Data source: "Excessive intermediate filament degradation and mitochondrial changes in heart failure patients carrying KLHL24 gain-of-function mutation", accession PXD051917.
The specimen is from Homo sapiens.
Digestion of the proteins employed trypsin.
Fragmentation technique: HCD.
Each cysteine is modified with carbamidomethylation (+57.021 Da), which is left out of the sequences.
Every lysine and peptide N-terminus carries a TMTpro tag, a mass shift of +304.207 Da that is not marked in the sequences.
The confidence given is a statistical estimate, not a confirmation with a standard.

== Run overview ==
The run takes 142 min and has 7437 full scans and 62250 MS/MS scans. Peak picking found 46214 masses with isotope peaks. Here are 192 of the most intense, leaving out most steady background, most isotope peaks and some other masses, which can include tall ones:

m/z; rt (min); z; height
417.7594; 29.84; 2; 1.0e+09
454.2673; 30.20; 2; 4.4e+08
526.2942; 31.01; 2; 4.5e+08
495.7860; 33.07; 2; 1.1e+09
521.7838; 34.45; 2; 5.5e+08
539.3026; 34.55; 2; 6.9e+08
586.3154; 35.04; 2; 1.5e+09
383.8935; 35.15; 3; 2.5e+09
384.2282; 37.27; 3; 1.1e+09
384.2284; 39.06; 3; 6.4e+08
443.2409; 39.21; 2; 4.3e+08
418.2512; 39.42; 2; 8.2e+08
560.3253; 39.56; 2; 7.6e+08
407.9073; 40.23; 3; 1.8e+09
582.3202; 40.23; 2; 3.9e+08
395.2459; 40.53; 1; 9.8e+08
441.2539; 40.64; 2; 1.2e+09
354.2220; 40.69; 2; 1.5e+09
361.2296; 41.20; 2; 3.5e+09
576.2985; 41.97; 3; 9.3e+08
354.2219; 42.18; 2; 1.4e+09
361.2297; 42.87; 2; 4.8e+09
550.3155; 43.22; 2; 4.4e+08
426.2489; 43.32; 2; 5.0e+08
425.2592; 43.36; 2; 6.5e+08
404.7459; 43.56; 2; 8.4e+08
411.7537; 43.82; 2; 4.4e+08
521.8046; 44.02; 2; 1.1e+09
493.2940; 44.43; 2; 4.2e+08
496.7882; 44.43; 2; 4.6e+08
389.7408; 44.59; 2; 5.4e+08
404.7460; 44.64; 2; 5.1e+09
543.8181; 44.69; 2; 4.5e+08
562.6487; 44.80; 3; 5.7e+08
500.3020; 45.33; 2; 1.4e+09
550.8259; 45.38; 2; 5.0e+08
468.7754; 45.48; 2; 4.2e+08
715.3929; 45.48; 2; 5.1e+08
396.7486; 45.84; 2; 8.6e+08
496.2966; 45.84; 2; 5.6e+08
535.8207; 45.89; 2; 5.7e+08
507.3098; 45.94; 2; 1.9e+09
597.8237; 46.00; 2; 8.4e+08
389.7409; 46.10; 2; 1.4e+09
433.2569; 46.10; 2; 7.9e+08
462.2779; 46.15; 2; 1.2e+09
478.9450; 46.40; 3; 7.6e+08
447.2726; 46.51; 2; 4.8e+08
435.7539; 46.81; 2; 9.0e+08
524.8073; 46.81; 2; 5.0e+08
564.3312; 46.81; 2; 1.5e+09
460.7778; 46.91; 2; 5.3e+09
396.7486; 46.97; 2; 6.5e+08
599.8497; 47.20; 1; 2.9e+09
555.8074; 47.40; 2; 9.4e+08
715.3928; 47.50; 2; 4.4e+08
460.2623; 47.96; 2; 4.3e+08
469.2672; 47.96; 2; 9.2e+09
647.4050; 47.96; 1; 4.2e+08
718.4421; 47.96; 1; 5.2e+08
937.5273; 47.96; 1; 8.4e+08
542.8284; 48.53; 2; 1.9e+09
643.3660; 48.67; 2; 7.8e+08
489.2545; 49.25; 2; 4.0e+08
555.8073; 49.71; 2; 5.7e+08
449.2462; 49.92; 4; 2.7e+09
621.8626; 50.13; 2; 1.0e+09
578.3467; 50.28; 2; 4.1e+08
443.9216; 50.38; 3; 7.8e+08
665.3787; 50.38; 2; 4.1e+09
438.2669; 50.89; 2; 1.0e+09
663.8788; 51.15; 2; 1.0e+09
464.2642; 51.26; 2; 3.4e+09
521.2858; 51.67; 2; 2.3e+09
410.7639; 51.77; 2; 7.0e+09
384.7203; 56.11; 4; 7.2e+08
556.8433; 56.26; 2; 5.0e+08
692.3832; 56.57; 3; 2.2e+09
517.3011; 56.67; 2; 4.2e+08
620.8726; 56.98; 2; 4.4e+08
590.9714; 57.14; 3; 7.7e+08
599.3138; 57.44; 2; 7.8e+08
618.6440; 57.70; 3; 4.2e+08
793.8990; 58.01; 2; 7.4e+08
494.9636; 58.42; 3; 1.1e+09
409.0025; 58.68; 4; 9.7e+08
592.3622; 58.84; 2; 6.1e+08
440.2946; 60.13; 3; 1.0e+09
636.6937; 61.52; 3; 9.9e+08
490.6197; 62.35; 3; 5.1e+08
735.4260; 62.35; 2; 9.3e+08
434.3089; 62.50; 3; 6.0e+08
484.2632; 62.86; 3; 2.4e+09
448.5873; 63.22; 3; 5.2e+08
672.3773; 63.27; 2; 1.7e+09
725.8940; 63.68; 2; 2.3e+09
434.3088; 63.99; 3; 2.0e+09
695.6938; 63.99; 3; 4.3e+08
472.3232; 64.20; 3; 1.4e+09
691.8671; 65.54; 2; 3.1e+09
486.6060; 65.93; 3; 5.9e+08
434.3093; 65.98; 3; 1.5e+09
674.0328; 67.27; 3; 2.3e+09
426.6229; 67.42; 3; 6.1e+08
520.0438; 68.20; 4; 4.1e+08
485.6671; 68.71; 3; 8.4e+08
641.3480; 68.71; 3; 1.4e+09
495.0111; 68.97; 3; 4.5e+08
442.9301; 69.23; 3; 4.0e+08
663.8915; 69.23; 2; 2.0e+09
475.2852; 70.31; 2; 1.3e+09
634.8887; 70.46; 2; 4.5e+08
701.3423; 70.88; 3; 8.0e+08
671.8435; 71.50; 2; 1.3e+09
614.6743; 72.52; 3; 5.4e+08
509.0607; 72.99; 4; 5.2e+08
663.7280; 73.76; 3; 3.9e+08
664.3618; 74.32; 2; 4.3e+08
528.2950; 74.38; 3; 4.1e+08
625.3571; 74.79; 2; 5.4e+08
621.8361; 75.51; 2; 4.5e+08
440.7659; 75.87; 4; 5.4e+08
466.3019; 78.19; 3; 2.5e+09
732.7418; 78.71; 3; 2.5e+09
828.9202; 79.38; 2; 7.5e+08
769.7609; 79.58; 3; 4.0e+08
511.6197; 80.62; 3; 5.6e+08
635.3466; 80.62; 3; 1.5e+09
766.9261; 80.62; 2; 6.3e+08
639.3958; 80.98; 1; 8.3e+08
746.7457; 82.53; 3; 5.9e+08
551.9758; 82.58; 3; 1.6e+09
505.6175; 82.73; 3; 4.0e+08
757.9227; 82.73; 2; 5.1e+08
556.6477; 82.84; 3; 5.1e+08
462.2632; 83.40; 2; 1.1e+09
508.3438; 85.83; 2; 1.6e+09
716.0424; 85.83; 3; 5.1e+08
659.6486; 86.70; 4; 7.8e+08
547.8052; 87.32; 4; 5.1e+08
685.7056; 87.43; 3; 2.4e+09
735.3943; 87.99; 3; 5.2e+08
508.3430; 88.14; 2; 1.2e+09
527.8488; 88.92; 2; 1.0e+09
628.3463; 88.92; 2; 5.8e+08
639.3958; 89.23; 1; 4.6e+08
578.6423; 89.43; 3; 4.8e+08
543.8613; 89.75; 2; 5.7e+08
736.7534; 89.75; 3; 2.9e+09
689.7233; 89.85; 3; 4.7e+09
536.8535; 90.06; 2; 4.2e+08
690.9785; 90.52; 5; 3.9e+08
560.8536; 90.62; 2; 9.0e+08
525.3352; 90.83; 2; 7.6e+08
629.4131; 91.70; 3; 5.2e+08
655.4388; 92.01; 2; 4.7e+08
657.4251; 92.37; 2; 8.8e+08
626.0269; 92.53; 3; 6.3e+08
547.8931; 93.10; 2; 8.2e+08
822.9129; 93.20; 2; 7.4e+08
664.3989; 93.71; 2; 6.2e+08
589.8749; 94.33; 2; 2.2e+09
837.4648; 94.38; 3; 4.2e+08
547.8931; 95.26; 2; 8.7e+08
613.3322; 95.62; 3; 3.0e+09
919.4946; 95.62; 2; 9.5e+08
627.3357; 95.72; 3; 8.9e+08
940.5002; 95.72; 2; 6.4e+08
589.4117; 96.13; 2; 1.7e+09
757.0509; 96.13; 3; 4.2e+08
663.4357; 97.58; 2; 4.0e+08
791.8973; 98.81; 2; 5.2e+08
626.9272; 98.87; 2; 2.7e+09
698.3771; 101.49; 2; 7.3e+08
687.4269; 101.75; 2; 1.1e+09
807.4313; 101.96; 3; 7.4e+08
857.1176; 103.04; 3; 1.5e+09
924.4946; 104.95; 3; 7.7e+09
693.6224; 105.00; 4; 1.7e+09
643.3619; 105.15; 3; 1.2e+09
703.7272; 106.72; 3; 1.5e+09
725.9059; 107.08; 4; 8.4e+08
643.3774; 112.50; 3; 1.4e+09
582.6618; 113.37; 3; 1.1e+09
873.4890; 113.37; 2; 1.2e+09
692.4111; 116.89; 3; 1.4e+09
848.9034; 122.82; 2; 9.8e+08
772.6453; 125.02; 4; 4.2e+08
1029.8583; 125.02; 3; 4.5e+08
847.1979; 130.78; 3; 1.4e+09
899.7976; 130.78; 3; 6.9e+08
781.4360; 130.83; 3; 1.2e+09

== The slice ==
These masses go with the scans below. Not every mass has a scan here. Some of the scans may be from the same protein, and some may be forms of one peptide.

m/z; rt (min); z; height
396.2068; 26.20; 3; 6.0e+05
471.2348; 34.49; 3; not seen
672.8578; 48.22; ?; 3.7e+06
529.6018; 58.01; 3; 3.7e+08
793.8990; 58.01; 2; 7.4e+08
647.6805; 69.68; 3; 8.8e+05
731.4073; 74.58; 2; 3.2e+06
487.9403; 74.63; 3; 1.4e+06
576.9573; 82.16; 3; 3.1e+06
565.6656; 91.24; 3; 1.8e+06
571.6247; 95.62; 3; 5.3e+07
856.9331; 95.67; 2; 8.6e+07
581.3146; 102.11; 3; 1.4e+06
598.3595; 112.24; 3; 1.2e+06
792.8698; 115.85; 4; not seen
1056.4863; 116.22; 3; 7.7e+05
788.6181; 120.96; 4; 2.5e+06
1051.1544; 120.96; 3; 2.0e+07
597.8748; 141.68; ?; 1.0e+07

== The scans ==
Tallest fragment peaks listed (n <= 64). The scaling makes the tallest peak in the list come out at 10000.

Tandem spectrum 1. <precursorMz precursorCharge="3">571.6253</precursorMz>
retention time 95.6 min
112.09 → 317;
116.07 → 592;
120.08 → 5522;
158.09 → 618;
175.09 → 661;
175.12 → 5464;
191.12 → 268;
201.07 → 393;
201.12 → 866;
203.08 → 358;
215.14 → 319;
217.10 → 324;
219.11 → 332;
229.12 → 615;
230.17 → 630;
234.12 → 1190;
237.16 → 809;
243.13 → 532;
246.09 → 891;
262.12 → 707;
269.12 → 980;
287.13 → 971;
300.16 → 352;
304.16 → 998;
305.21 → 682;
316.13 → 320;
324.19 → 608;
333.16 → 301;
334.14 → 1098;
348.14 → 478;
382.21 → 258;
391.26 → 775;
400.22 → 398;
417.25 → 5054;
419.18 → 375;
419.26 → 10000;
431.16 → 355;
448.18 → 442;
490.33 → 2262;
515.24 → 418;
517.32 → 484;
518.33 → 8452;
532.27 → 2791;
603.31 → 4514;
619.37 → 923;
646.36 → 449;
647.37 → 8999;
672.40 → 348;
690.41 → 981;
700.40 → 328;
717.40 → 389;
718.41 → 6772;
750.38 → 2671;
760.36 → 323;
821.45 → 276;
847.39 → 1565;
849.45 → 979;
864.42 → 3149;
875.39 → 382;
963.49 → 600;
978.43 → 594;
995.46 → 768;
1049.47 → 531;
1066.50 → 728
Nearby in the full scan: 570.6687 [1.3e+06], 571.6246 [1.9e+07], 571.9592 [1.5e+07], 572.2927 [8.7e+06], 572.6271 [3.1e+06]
Peak identities:
- 419.26: b1
- 647.37: b3
- 518.33: b2
- 718.41: b4
- 120.08: immonium F
- 175.12: y1
- 417.25: y3
- 603.31: y5
- 864.42: y7
- 532.27: y4
- 750.38: y6
- 490.33: a2
- 847.39: y7-NH3
- 234.12: internal NF-CO
- 334.14: internal FAD
- 304.16: y2
- 690.41: a4
- 849.45: b5
- 287.13: y2-NH3
- 619.37: a3
- 246.09: internal MN
- 201.12: internal VE-CO
- 391.26: a1
- 995.46: y8
- 1066.50: y9
- 262.12: internal NF
- 305.21: tag ion
- 175.09: internal AM-CO
- 158.09: y1-NH3
- 229.12: internal VE
- 963.49: b6
- 978.43: y8-NH3
- 243.13: internal IE
- 1049.47: y9-NH3
- 448.18: internal NFAD
- 515.24: y4-NH3
- 400.22: y3-NH3
- 203.08: internal AM
- 300.16: internal VEA
- 219.11: internal FA
- 700.40: b4-H2O
- 215.14: internal IE-CO
- 112.09: immonium R-NH3
- 333.16: internal NFA
- 821.45: a5
- 191.12: internal FA-CO
ID: NVEAMNFADIER
Confidence: 99%
Alternatives: none found
From: Dihydrolipoyllysine-residue succinyltransferase component of 2-oxoglutarate dehydrogenase complex, mitochondrial (DLST, P36957)

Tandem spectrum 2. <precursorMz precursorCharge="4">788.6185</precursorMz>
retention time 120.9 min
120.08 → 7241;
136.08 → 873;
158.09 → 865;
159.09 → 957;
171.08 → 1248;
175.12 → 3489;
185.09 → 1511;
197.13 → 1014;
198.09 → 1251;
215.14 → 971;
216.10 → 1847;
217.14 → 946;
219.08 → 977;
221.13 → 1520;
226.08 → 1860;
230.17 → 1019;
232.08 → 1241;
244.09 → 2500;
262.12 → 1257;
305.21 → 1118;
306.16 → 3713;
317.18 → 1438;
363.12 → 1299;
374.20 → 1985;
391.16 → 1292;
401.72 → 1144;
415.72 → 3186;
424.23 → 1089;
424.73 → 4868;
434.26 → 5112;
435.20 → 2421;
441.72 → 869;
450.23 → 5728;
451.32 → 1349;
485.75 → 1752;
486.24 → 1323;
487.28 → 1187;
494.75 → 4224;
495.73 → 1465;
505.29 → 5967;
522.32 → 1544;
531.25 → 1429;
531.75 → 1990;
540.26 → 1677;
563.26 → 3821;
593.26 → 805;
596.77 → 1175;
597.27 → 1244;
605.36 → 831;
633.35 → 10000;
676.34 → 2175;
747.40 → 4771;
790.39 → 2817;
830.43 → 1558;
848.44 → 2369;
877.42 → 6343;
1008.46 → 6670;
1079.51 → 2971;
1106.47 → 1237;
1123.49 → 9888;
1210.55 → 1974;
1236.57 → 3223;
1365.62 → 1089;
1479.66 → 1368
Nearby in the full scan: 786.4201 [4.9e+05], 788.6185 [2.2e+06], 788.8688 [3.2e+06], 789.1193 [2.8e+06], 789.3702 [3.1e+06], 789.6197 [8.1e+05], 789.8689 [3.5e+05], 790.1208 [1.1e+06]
Peak identities:
- 633.35: b3
- 1123.49: y9
- 120.08: immonium F
- 877.42: y7
- 505.29: b2
- 434.26: b1
- 747.40: b4
- 563.26: y4
- 306.16: y2
- 175.12: y1
- 1236.57: y10
- 1079.51: b7
- 790.39: y6
- 244.09: internal NE
- 435.20: y3
- 848.44: b5
- 676.34: y5
- 1210.55: b8
- 226.08: internal NE-H2O
- 216.10: internal NT
- 830.43: b5-H2O
- 1479.66: y12
- 363.12: internal CAM
- 391.16: internal FNE
- 262.12: internal FN
- 198.09: internal NT-H2O
- 232.08: internal CA
- 1106.47: y9-NH3
- 487.28: b2-H2O
- 305.21: tag ion
- 1365.62: y11
- 197.13: internal LT-H2O
- 219.08: internal MS
- 215.14: internal LT
- 158.09: y1-NH3
- 605.36: a3
ID: EAQNTCAMLTTFNEIDMSNIQEMR
Confidence: 99%
Alternatives: none found
From: Dihydrolipoyllysine-residue succinyltransferase component of 2-oxoglutarate dehydrogenase complex, mitochondrial (DLST, P36957)

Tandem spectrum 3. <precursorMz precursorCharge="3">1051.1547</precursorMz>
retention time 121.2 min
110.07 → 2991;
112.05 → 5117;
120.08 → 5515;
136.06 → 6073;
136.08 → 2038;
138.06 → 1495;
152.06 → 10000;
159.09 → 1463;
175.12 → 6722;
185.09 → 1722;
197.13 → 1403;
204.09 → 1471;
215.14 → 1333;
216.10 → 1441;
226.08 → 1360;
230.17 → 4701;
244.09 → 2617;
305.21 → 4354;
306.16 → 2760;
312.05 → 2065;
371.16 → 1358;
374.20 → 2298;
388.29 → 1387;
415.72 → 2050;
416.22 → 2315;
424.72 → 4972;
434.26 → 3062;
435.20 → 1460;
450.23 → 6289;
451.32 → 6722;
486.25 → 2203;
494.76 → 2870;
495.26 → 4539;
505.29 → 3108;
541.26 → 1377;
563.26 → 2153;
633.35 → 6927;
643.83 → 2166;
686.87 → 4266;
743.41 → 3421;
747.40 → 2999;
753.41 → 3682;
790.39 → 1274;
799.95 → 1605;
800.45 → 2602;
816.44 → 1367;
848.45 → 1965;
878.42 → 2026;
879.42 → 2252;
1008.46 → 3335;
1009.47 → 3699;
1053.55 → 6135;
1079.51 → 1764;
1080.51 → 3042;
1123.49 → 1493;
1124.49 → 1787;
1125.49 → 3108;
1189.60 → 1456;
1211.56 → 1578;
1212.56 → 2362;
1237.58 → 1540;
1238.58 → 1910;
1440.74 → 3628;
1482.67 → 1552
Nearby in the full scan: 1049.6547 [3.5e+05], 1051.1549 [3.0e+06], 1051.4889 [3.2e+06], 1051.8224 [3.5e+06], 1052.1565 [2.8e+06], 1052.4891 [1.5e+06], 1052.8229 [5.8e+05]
Same neutral mass as scan 2, at another charge and at about the same time. Shared peaks include that scan's b5, b7, y1, y2, y3, y4, y6 and y9.
Peak identities:
- 633.35: b3
- 175.12: y1
- 120.08: immonium F
- 305.21: tag ion
- 505.29: b2
- 434.26: b1
- 747.40: b4
- 306.16: y2
- 563.26: y4
- 848.45: b5
- 1124.49: y9 iso1
- 1079.51: b7
- 1123.49: y9
- 435.20: y3
- 790.39: y6
ID: EAQNTCAMLTTFNEIDMSNIQEMR
Confidence: 99%
Alternatives: none found
From: Dihydrolipoyllysine-residue succinyltransferase component of 2-oxoglutarate dehydrogenase complex, mitochondrial (DLST, P36957)

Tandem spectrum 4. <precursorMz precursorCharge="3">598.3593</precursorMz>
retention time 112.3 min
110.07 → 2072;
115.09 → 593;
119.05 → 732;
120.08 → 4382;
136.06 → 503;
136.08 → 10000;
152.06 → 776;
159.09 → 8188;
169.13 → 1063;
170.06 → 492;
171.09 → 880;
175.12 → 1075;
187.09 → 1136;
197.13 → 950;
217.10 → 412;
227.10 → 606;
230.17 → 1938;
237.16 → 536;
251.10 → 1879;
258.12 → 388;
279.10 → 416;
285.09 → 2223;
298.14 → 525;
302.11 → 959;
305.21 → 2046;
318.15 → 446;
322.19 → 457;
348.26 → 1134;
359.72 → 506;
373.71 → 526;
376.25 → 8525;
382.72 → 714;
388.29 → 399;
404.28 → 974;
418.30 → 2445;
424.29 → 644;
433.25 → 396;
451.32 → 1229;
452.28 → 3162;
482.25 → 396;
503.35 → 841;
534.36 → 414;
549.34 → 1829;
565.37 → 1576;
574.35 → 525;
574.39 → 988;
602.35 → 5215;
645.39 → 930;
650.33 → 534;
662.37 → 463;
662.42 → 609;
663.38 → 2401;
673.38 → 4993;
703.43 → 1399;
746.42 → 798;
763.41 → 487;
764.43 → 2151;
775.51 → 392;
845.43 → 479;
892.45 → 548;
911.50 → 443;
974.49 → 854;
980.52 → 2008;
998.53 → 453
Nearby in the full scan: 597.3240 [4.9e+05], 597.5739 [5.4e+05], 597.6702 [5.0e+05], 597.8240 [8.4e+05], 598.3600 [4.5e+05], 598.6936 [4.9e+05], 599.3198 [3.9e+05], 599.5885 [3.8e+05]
Peak identities:
- 120.08: immonium F
- 452.28: b1
- 110.07: immonium H
- 305.21: tag ion
- 549.34: b2
- 451.32: y1
- 424.29: a1
- 662.42: b3
- 775.51: b4
ID: FPLLVAHMEK
Confidence: 65%
Alternatives: VRESRQAPNK [10%]
From: E3 ubiquitin-protein ligase MYCBP2 (MYCBP2, O75592), if the peptide is right

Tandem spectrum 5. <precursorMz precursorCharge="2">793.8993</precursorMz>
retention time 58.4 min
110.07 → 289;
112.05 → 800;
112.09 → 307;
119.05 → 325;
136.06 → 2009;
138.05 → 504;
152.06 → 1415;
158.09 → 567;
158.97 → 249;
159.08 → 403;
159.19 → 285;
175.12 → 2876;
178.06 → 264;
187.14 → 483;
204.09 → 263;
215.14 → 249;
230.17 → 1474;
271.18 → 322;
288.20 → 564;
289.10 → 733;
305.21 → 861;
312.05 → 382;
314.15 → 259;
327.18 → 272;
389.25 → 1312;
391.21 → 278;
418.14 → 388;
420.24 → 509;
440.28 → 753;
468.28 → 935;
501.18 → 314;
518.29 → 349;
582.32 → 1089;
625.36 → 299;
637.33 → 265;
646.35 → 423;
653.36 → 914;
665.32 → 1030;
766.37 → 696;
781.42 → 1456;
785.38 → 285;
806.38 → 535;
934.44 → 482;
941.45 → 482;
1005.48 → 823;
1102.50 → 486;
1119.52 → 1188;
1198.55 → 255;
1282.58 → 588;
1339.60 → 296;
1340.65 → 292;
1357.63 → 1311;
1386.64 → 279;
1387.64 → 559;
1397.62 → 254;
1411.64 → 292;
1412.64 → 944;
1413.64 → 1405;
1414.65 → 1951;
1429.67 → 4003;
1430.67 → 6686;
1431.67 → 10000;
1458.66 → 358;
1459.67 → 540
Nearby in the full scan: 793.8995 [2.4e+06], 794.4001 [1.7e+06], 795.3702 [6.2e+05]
Peak identities:
- 175.12: y1
- 781.42: b4
- 389.25: y3
- 1119.52: y9
- 582.32: b2
- 468.28: b1
- 653.36: b3
- 305.21: tag ion
- 1005.48: y8
- 440.28: a1
- 158.09: y1-NH3
- 288.20: y2
- 806.38: y6
- 1102.50: y9-NH3
- 941.45: b5
- 934.44: y7
- 646.35: y5
- 418.14: internal CQE
- 518.29: y4
- 271.18: y2-NH3
- 112.09: immonium R-NH3
- 625.36: a3
- 785.38: parent-NH3++
- 314.15: internal NAQ
- 1198.55: b7
ID: YNAQCQETIR
Confidence: 99%
Alternatives: none found
From: Midkine (MDK, P21741)

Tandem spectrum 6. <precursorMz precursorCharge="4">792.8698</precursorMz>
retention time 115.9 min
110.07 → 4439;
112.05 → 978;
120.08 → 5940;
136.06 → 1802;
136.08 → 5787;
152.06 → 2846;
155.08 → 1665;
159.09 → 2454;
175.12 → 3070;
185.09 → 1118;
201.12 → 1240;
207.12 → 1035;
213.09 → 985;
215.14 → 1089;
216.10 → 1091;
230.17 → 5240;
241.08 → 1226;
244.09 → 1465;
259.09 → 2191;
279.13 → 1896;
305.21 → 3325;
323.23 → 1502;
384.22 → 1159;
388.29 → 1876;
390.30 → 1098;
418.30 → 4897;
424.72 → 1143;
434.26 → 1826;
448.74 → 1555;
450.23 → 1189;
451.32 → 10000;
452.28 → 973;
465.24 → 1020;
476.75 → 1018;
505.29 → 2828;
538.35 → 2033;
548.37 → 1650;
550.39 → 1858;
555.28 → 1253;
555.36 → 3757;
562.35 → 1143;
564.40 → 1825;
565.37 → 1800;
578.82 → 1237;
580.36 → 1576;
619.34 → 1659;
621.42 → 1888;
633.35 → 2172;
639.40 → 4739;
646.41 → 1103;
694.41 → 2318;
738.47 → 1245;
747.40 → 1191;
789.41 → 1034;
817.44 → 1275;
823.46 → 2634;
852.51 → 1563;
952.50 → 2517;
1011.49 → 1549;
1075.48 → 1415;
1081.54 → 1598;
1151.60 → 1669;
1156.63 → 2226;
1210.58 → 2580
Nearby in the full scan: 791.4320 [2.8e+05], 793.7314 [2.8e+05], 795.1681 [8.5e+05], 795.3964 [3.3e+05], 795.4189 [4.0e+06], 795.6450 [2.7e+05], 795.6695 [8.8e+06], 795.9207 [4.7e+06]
Peak identities:
- 120.08: immonium F
- 305.21: tag ion
- 175.12: y1
- 505.29: b2
- 633.35: b3
- 434.26: b1
- 1075.48: y9-CH4SO
- 747.40: b4
ID: EAQNTCAMLTTFNEIDM(ox)SNIQEMR via the M+1 peak
Confidence: 25%
Alternatives: EAQNTCAMLTTFNEIDMSNIQEM(ox)R via the M+1 peak [10%]
From: Dihydrolipoyllysine-residue succinyltransferase component of 2-oxoglutarate dehydrogenase complex, mitochondrial (DLST, P36957), if the peptide is right

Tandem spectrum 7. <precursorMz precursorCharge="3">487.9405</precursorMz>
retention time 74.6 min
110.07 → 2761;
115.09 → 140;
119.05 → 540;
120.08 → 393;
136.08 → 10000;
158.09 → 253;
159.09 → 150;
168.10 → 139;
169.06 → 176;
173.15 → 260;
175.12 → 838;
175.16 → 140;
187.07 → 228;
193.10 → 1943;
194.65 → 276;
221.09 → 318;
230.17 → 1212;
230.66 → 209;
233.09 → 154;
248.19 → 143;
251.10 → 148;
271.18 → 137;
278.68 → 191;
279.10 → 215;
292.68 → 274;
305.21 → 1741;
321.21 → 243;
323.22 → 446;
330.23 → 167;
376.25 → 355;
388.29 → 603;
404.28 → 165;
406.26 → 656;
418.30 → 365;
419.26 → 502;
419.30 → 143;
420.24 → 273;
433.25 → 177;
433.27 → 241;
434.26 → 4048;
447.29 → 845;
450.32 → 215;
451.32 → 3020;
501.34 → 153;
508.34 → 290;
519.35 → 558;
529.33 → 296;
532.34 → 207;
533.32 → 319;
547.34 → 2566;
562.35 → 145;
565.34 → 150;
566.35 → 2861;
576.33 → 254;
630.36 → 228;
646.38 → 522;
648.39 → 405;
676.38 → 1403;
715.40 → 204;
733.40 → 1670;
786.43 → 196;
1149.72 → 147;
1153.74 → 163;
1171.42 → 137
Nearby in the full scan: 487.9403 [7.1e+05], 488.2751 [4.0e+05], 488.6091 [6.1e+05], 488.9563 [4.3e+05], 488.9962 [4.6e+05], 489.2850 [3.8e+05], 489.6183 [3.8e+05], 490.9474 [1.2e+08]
Peak identities:
- 136.08: immonium Y
- 434.26: b1
- 451.32: y1
- 566.35: y2
- 547.34: b2
- 193.10: internal GY-CO
- 305.21: tag ion
- 733.40: b4
- 676.38: b3
- 406.26: a1
- 519.35: a2
- 648.39: a3
- 221.09: internal GY
- 529.33: b2-H2O
- 187.07: internal EG
- 279.10: internal YD
- 715.40: b4-H2O
- 786.43: y4
- 169.06: internal EG-H2O
- 251.10: internal YD-CO
ID: ELEGYDK
Confidence: 98%
Alternatives: none found
From: Leucine-rich repeat-containing protein 57 (LRRC57, Q8N9N7)

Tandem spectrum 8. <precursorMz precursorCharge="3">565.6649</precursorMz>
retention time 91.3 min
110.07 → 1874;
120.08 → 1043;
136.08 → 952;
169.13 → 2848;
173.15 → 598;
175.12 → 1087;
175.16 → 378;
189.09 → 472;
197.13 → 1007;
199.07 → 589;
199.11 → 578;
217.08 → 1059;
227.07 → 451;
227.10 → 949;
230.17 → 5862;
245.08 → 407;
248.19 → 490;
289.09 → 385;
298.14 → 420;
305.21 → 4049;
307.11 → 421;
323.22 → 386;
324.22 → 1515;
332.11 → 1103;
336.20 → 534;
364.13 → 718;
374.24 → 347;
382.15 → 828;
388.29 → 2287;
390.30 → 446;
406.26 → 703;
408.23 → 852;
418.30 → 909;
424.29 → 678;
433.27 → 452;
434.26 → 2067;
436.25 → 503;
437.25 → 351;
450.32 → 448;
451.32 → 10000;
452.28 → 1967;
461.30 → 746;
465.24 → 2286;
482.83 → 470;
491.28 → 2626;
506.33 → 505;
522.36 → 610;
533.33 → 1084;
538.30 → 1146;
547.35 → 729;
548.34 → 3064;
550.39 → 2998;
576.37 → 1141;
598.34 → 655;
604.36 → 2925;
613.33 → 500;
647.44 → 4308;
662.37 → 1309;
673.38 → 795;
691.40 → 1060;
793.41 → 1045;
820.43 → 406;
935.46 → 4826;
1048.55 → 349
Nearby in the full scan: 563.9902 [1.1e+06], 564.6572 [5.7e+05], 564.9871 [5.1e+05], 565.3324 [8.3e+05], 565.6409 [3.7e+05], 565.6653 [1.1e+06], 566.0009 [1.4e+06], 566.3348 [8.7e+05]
Peak identities:
- 451.32: y1
- 935.46: b6
- 647.44: y3
- 305.21: tag ion
- 550.39: y2
- 604.36: b3
- 169.13: internal PV-CO
- 491.28: b2
- 434.26: b1
- 324.22: y3++
- 576.37: a3
- 332.11: internal SED
- 691.40: b4
- 217.08: internal SE
- 197.13: internal PV
- 673.38: b4-H2O
- 406.26: a1
- 199.07: internal SE-H2O
- 189.09: internal SE-CO
- 227.07: internal ED-H2O
- 245.08: internal ED
- 820.43: b5
- 1048.55: b7
ID: EGISEDLPVK
Confidence: 99%
Alternatives: none found
From: E3 ubiquitin-protein ligase MYCBP2 (MYCBP2, O75592)

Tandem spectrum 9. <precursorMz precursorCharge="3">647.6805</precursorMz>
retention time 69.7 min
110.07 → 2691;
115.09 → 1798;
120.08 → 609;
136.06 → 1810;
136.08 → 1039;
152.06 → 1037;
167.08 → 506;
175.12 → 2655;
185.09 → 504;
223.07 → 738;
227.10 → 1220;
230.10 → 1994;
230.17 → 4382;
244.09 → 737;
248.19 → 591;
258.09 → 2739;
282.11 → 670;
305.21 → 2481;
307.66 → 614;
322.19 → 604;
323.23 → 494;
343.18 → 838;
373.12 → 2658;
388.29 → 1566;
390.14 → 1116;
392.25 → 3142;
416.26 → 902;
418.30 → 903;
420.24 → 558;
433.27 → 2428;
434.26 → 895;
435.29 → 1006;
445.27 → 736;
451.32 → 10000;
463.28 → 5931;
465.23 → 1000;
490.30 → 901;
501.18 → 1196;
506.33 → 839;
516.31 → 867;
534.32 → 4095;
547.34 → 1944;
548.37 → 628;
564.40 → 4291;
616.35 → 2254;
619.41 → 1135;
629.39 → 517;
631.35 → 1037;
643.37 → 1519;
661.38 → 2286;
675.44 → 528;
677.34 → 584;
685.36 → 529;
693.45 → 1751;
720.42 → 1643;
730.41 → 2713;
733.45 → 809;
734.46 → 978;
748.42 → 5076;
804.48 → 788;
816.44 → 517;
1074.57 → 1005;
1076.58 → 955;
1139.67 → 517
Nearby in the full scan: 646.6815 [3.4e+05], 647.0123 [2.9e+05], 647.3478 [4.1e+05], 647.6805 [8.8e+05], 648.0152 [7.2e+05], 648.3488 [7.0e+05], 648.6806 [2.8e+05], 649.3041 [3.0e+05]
Peak identities:
- 451.32: y1
- 463.28: b2
- 748.42: b5
- 564.40: y2
- 392.25: b1
- 730.41: b5-H2O
- 373.12: internal PCD
- 305.21: tag ion
- 661.38: b4
- 693.45: y3
- 720.42: a5
- 643.37: b4-H2O
- 501.18: internal PCDQ
- 435.29: a2
- 804.48: y4-NH3
- 445.27: b2-H2O
- 675.44: y3-H2O
ID: SAPTSPCDQEIK
Confidence: 99%
Alternatives: none found
From: Protein kinase C epsilon type (PRKCE, Q02156)

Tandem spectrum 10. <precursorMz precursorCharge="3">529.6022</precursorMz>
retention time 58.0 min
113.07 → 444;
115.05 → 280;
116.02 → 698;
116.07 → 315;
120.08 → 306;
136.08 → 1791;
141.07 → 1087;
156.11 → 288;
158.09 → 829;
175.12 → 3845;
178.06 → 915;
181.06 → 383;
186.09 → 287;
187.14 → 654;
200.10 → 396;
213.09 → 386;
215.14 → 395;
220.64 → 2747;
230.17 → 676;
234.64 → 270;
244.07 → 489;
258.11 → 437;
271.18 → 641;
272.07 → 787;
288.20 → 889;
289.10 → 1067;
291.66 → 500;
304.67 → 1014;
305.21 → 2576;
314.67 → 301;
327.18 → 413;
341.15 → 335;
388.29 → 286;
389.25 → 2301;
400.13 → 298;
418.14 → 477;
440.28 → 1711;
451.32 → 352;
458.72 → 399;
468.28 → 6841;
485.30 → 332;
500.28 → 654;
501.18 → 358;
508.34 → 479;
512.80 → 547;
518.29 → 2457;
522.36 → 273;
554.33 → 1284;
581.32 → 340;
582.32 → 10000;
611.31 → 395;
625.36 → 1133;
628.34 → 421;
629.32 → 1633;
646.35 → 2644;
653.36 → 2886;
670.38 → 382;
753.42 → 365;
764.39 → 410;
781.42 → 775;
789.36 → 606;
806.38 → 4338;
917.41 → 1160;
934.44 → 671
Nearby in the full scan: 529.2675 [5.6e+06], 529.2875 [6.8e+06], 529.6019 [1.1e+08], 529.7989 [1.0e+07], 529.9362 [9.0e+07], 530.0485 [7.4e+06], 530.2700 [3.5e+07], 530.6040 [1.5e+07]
The same neutral mass as scan 5, at another charge and at about the same time. Shared peaks include scan 5's b4, y1, y2, y3, y4, y5, y6 and y7.
Peak identities:
- 582.32: b2
- 468.28: b1
- 806.38: y6
- 175.12: y1
- 653.36: b3
- 646.35: y5
- 305.21: tag ion
- 518.29: y4
- 389.25: y3
- 136.08: immonium Y
- 440.28: a1
- 629.32: y5-NH3
- 554.33: a2
- 917.41: y7-NH3
- 625.36: a3
- 289.10: internal QC
- 288.20: y2
- 158.09: y1-NH3
- 781.42: b4
- 934.44: y7
- 500.28: y4-H2O
- 187.14: internal TI-CO
- 271.18: y2-NH3
- 789.36: y6-NH3
- 418.14: internal CQE
- 258.11: internal QE
- 628.34: y5-H2O
- 764.39: b4-NH3
- 458.72: y7-H2O++
- 200.10: internal AQ
- 215.14: internal TI
- 753.42: a4
- 314.67: y5-H2O++
- 400.13: internal CQE-H2O
- 186.09: internal NA
ID: YNAQCQETIR
Confidence: 99%
Alternatives: none found
From: Midkine (MDK, P21741)

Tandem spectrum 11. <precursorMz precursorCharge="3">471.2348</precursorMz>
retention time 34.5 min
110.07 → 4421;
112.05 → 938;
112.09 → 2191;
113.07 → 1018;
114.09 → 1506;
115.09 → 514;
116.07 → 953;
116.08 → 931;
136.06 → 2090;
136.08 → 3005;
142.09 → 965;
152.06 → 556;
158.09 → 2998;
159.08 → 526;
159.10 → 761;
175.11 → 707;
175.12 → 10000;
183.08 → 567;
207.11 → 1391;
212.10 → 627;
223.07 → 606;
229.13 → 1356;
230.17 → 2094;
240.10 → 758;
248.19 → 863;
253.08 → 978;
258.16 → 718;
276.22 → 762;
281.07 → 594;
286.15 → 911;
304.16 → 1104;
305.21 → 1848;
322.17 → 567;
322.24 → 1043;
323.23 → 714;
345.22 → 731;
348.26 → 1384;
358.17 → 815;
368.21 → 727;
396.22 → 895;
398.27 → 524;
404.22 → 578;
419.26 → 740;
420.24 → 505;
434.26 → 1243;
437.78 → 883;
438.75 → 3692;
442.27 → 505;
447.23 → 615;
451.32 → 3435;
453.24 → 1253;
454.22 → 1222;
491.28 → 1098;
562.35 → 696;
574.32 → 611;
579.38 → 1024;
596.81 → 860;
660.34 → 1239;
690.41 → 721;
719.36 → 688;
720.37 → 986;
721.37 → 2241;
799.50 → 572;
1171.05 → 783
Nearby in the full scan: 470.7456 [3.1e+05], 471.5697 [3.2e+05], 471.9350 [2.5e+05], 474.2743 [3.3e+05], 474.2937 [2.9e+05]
Peak identities:
- 175.12: y1
- 158.09: y1-NH3
- 112.09: immonium R-NH3
- 305.21: tag ion
- 434.26: b1
- 660.34: y6
- 491.28: b2
- 286.15: y2-NH3
- 358.17: internal QTQ
- 574.32: b3-H2O
- 404.22: y3
ID: EGTCGAQTQR
Confidence: 98%
Alternatives: none found
From: Midkine (MDK, P21741)

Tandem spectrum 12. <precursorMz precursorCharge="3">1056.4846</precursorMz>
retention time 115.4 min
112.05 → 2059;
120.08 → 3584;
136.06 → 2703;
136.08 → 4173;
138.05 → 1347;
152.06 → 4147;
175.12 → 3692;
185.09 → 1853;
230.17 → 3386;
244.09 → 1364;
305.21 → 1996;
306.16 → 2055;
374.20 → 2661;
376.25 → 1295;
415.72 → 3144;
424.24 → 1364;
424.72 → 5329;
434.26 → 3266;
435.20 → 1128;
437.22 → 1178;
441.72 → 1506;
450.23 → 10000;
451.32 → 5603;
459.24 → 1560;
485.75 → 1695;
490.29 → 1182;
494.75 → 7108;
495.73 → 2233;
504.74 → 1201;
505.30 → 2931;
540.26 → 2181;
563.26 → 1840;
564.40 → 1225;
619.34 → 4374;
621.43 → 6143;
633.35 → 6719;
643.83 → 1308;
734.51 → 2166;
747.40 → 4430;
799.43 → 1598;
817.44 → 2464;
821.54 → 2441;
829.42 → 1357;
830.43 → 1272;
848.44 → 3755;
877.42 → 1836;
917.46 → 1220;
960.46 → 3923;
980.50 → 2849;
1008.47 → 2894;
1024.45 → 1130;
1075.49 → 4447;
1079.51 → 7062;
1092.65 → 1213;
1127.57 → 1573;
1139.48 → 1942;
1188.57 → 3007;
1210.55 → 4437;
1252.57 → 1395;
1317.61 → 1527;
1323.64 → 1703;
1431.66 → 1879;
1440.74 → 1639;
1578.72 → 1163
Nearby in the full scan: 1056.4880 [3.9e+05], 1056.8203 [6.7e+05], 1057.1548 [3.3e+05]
Relative to scan 2, the neutral mass is about 15.99 Da heavier. Recurring here: scan 2's b5, b7, b8, y1, y2, y3, y4 and y7. Shifted by that mass: scan 2's y9 to 1139.48, y10 to 1252.57.
Peak identities:
- 1079.51: b7
- 633.35: b3
- 1075.49: y9-CH4SO
- 1210.55: b8
- 747.40: b4
- 960.46: y8-CH4SO
- 848.44: b5
- 175.12: y1
- 120.08: immonium F
- 434.26: b1
- 1188.57: y10-CH4SO
- 505.30: b2
- 1008.47: b6
- 306.16: y2
- 305.21: tag ion
- 1139.48: y9
- 1431.66: y12-CH4SO
- 563.26: y4
- 877.42: y7
- 1323.64: b9
- 1317.61: y11-CH4SO
- 1252.57: y10
- 830.43: b5-H2O
- 1578.72: y13-CH4SO
- 1024.45: y8
- 435.20: y3
ID: EAQNTCAMLTTFNEIDM(ox)SNIQEMR
Confidence: 99%
Alternatives: none found
From: Dihydrolipoyllysine-residue succinyltransferase component of 2-oxoglutarate dehydrogenase complex, mitochondrial (DLST, P36957)

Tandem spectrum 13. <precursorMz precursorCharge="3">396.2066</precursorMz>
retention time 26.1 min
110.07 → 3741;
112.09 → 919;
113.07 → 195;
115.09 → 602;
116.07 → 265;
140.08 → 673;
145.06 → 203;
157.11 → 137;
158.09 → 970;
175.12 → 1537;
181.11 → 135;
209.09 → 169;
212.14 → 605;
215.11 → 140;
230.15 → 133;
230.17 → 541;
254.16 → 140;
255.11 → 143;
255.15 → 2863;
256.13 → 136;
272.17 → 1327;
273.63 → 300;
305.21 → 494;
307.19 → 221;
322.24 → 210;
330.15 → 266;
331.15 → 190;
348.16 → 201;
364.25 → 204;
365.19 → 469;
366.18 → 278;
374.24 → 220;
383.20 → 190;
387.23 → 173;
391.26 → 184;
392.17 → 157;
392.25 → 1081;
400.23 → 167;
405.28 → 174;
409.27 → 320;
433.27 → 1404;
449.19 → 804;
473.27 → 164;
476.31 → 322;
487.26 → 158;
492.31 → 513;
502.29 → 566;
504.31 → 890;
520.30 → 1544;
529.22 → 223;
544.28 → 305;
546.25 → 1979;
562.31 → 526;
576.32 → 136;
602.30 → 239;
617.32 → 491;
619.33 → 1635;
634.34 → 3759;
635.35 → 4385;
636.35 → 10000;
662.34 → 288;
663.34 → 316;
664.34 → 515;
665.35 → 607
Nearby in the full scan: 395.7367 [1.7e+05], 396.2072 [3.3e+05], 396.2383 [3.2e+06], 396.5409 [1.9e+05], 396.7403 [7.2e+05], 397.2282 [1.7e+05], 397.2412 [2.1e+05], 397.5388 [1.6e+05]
Peak identities:
- 110.07: immonium H
- 546.25: y5
- 175.12: y1
- 433.27: b1
- 158.09: y1-NH3
- 112.09: immonium R-NH3
- 504.31: b2
- 449.19: y4
- 305.21: tag ion
- 476.31: a2
- 273.63: y5++
- 529.22: y5-NH3
- 405.28: a1
- 392.17: y3
- 215.11: y2-NH3
- 157.11: y1-H2O
ID: QAHPGCGR
Confidence: 99%
Alternatives: none found
From: E3 ubiquitin-protein ligase MYCBP2 (MYCBP2, O75592)

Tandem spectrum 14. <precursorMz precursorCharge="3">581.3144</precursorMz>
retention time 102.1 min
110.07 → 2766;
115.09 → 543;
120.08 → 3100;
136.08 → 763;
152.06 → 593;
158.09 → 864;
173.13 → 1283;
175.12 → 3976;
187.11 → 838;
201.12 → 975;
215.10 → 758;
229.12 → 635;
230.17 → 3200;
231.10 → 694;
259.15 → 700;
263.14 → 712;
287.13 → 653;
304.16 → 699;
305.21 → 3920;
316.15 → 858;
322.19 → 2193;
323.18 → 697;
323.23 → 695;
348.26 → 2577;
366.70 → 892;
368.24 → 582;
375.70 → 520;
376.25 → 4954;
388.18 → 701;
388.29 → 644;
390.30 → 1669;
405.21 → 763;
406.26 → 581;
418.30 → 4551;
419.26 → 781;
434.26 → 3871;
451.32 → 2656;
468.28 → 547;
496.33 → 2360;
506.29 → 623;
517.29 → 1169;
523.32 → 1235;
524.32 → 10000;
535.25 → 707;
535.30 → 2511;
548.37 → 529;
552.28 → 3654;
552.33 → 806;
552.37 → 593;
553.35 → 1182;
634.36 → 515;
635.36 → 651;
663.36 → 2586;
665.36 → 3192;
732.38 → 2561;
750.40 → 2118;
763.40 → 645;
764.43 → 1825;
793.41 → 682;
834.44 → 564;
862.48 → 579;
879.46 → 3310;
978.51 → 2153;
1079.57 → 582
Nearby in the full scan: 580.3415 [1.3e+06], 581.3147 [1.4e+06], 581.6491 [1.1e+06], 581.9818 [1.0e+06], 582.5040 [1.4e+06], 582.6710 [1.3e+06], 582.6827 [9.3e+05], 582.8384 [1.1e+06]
Peak identities:
- 175.12: y1
- 305.21: tag ion
- 434.26: b1
- 552.28: y4
- 879.46: y7
- 665.36: y5
- 120.08: immonium F
- 663.36: b3
- 732.38: b4-H2O
- 535.30: b2
- 978.51: b6
- 750.40: b4
- 764.43: y6
- 517.29: b2-H2O
- 158.09: y1-NH3
- 316.15: internal SLD
- 405.21: y3
- 535.25: y4-NH3
- 388.18: y3-NH3
- 304.16: y2
- 287.13: y2-NH3
- 635.36: a3
- 1079.57: y9
- 406.26: a1
ID: ETQSLDVIFTER
Confidence: 99%
Alternatives: none found
From: Intraflagellar transport protein 74 homolog (IFT74, Q96LB3)

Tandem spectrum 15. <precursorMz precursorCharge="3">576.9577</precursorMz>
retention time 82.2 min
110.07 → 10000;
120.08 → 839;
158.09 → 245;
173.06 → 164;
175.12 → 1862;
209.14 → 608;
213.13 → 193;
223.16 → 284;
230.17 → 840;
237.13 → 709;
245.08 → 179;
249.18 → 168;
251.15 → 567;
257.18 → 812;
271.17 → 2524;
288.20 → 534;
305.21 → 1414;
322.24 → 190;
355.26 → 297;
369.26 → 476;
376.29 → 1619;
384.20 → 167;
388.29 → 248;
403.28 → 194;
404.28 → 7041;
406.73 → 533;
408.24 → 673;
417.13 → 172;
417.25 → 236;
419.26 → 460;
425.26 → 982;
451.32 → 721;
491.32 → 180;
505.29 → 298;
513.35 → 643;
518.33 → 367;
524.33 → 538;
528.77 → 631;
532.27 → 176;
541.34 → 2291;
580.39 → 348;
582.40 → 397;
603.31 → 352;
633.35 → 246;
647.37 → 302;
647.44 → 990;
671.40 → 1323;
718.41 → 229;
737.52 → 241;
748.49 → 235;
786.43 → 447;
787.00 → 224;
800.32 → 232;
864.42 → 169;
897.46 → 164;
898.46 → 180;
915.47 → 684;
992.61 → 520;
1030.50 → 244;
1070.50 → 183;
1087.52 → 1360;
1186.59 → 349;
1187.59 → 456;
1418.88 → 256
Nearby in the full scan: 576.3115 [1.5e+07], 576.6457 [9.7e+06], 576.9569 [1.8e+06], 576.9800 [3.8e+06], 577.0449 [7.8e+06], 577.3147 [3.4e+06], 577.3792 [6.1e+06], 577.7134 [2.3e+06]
Against scan 1, this peptide measures about 16.00 Da heavier. Recurring here: that scan's b2, b3, b4, y1, y3, y4, y5 and y7.
Peak identities:
- 175.12: y1
- 305.21: tag ion
- 120.08: immonium F
- 419.26: b1
- 518.33: b2
- 603.31: y5
- 647.37: b3
- 158.09: y1-NH3
- 417.25: y3
- 718.41: b4
- 532.27: y4
- 864.42: y7
ID: NVEAM(ox)NFADIER
Confidence: 90%
Alternatives: none found
From: Dihydrolipoyllysine-residue succinyltransferase component of 2-oxoglutarate dehydrogenase complex, mitochondrial (DLST, P36957)

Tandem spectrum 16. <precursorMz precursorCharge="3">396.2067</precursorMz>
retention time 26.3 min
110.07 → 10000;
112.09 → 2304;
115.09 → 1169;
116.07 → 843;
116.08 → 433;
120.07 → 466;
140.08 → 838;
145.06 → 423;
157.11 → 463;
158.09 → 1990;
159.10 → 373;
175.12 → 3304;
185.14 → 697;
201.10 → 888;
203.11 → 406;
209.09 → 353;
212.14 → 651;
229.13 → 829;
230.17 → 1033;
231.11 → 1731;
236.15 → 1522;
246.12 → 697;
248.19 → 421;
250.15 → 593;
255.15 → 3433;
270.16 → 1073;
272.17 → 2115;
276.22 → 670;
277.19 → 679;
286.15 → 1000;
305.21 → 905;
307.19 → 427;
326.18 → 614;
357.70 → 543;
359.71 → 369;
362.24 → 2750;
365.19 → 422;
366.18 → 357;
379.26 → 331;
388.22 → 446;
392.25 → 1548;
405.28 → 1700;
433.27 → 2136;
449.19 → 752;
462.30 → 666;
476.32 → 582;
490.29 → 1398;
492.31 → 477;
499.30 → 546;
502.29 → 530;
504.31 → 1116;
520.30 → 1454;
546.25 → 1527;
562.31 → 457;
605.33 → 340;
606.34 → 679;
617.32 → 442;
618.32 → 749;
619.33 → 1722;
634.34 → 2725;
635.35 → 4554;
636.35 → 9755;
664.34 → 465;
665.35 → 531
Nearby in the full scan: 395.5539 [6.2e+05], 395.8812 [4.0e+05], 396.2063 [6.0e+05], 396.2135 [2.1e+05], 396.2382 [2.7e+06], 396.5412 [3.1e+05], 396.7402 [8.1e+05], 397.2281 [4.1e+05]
Same precursor as scan 13 and at about the same time. The peaks in common include that scan's b1, b2, y1, y4 and y5.
Peak identities:
- 110.07: immonium H
- 175.12: y1
- 112.09: immonium R-NH3
- 433.27: b1
- 158.09: y1-NH3
- 405.28: a1
- 546.25: y5
- 504.31: b2
- 305.21: tag ion
- 449.19: y4
- 476.32: a2
- 157.11: y1-H2O
ID: QAHPGCGR
Confidence: 95%
Alternatives: none found
From: E3 ubiquitin-protein ligase MYCBP2 (MYCBP2, O75592)

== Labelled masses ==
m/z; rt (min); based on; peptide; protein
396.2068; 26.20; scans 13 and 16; QAHPGCGR; MYCBP2
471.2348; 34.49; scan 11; EGTCGAQTQR; MDK
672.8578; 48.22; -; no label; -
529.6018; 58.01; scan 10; YNAQCQETIR; MDK
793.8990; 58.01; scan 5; YNAQCQETIR; MDK
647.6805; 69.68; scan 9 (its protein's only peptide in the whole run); SAPTSPCDQEIK; PRKCE (rests on one peptide)
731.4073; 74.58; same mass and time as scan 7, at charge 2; ELEGYDK; LRRC57
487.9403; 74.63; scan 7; ELEGYDK; LRRC57
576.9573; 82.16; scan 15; NVEAM(ox)NFADIER; DLST
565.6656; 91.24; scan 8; EGISEDLPVK; MYCBP2
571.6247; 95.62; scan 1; NVEAMNFADIER; DLST
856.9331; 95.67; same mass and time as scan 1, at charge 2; NVEAMNFADIER; DLST
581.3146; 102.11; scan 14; ETQSLDVIFTER; IFT74
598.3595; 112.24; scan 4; FPLLVAHMEK (uncertain); MYCBP2, if the peptide is right
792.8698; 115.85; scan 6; EAQNTCAMLTTFNEIDM(ox)SNIQEMR via the M+1 peak (only a guess); DLST, if the peptide is right
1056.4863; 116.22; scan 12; EAQNTCAMLTTFNEIDM(ox)SNIQEMR; DLST
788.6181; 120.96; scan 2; EAQNTCAMLTTFNEIDMSNIQEMR; DLST
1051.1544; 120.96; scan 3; EAQNTCAMLTTFNEIDMSNIQEMR; DLST
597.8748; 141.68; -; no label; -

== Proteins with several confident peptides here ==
- Scans 1, 2, 3, 12 and 15: 2 peptides of Dihydrolipoyllysine-residue succinyltransferase component of 2-oxoglutarate dehydrogenase complex, mitochondrial (DLST, P36957). These scans cover residues 240-263 and 334-345 of its 453 residues. Scan 6 may belong here too.
- Scans 5, 10 and 11: 2 peptides of Midkine (MDK, P21741). These scans cover residues 58-67 and 112-121 of its 143 residues.
- Scans 8, 13 and 16: 2 peptides of E3 ubiquitin-protein ligase MYCBP2 (MYCBP2, O75592). These scans cover residues 3258-3265 and 3380-3389 of its 4678 residues. Scan 4 may belong here too.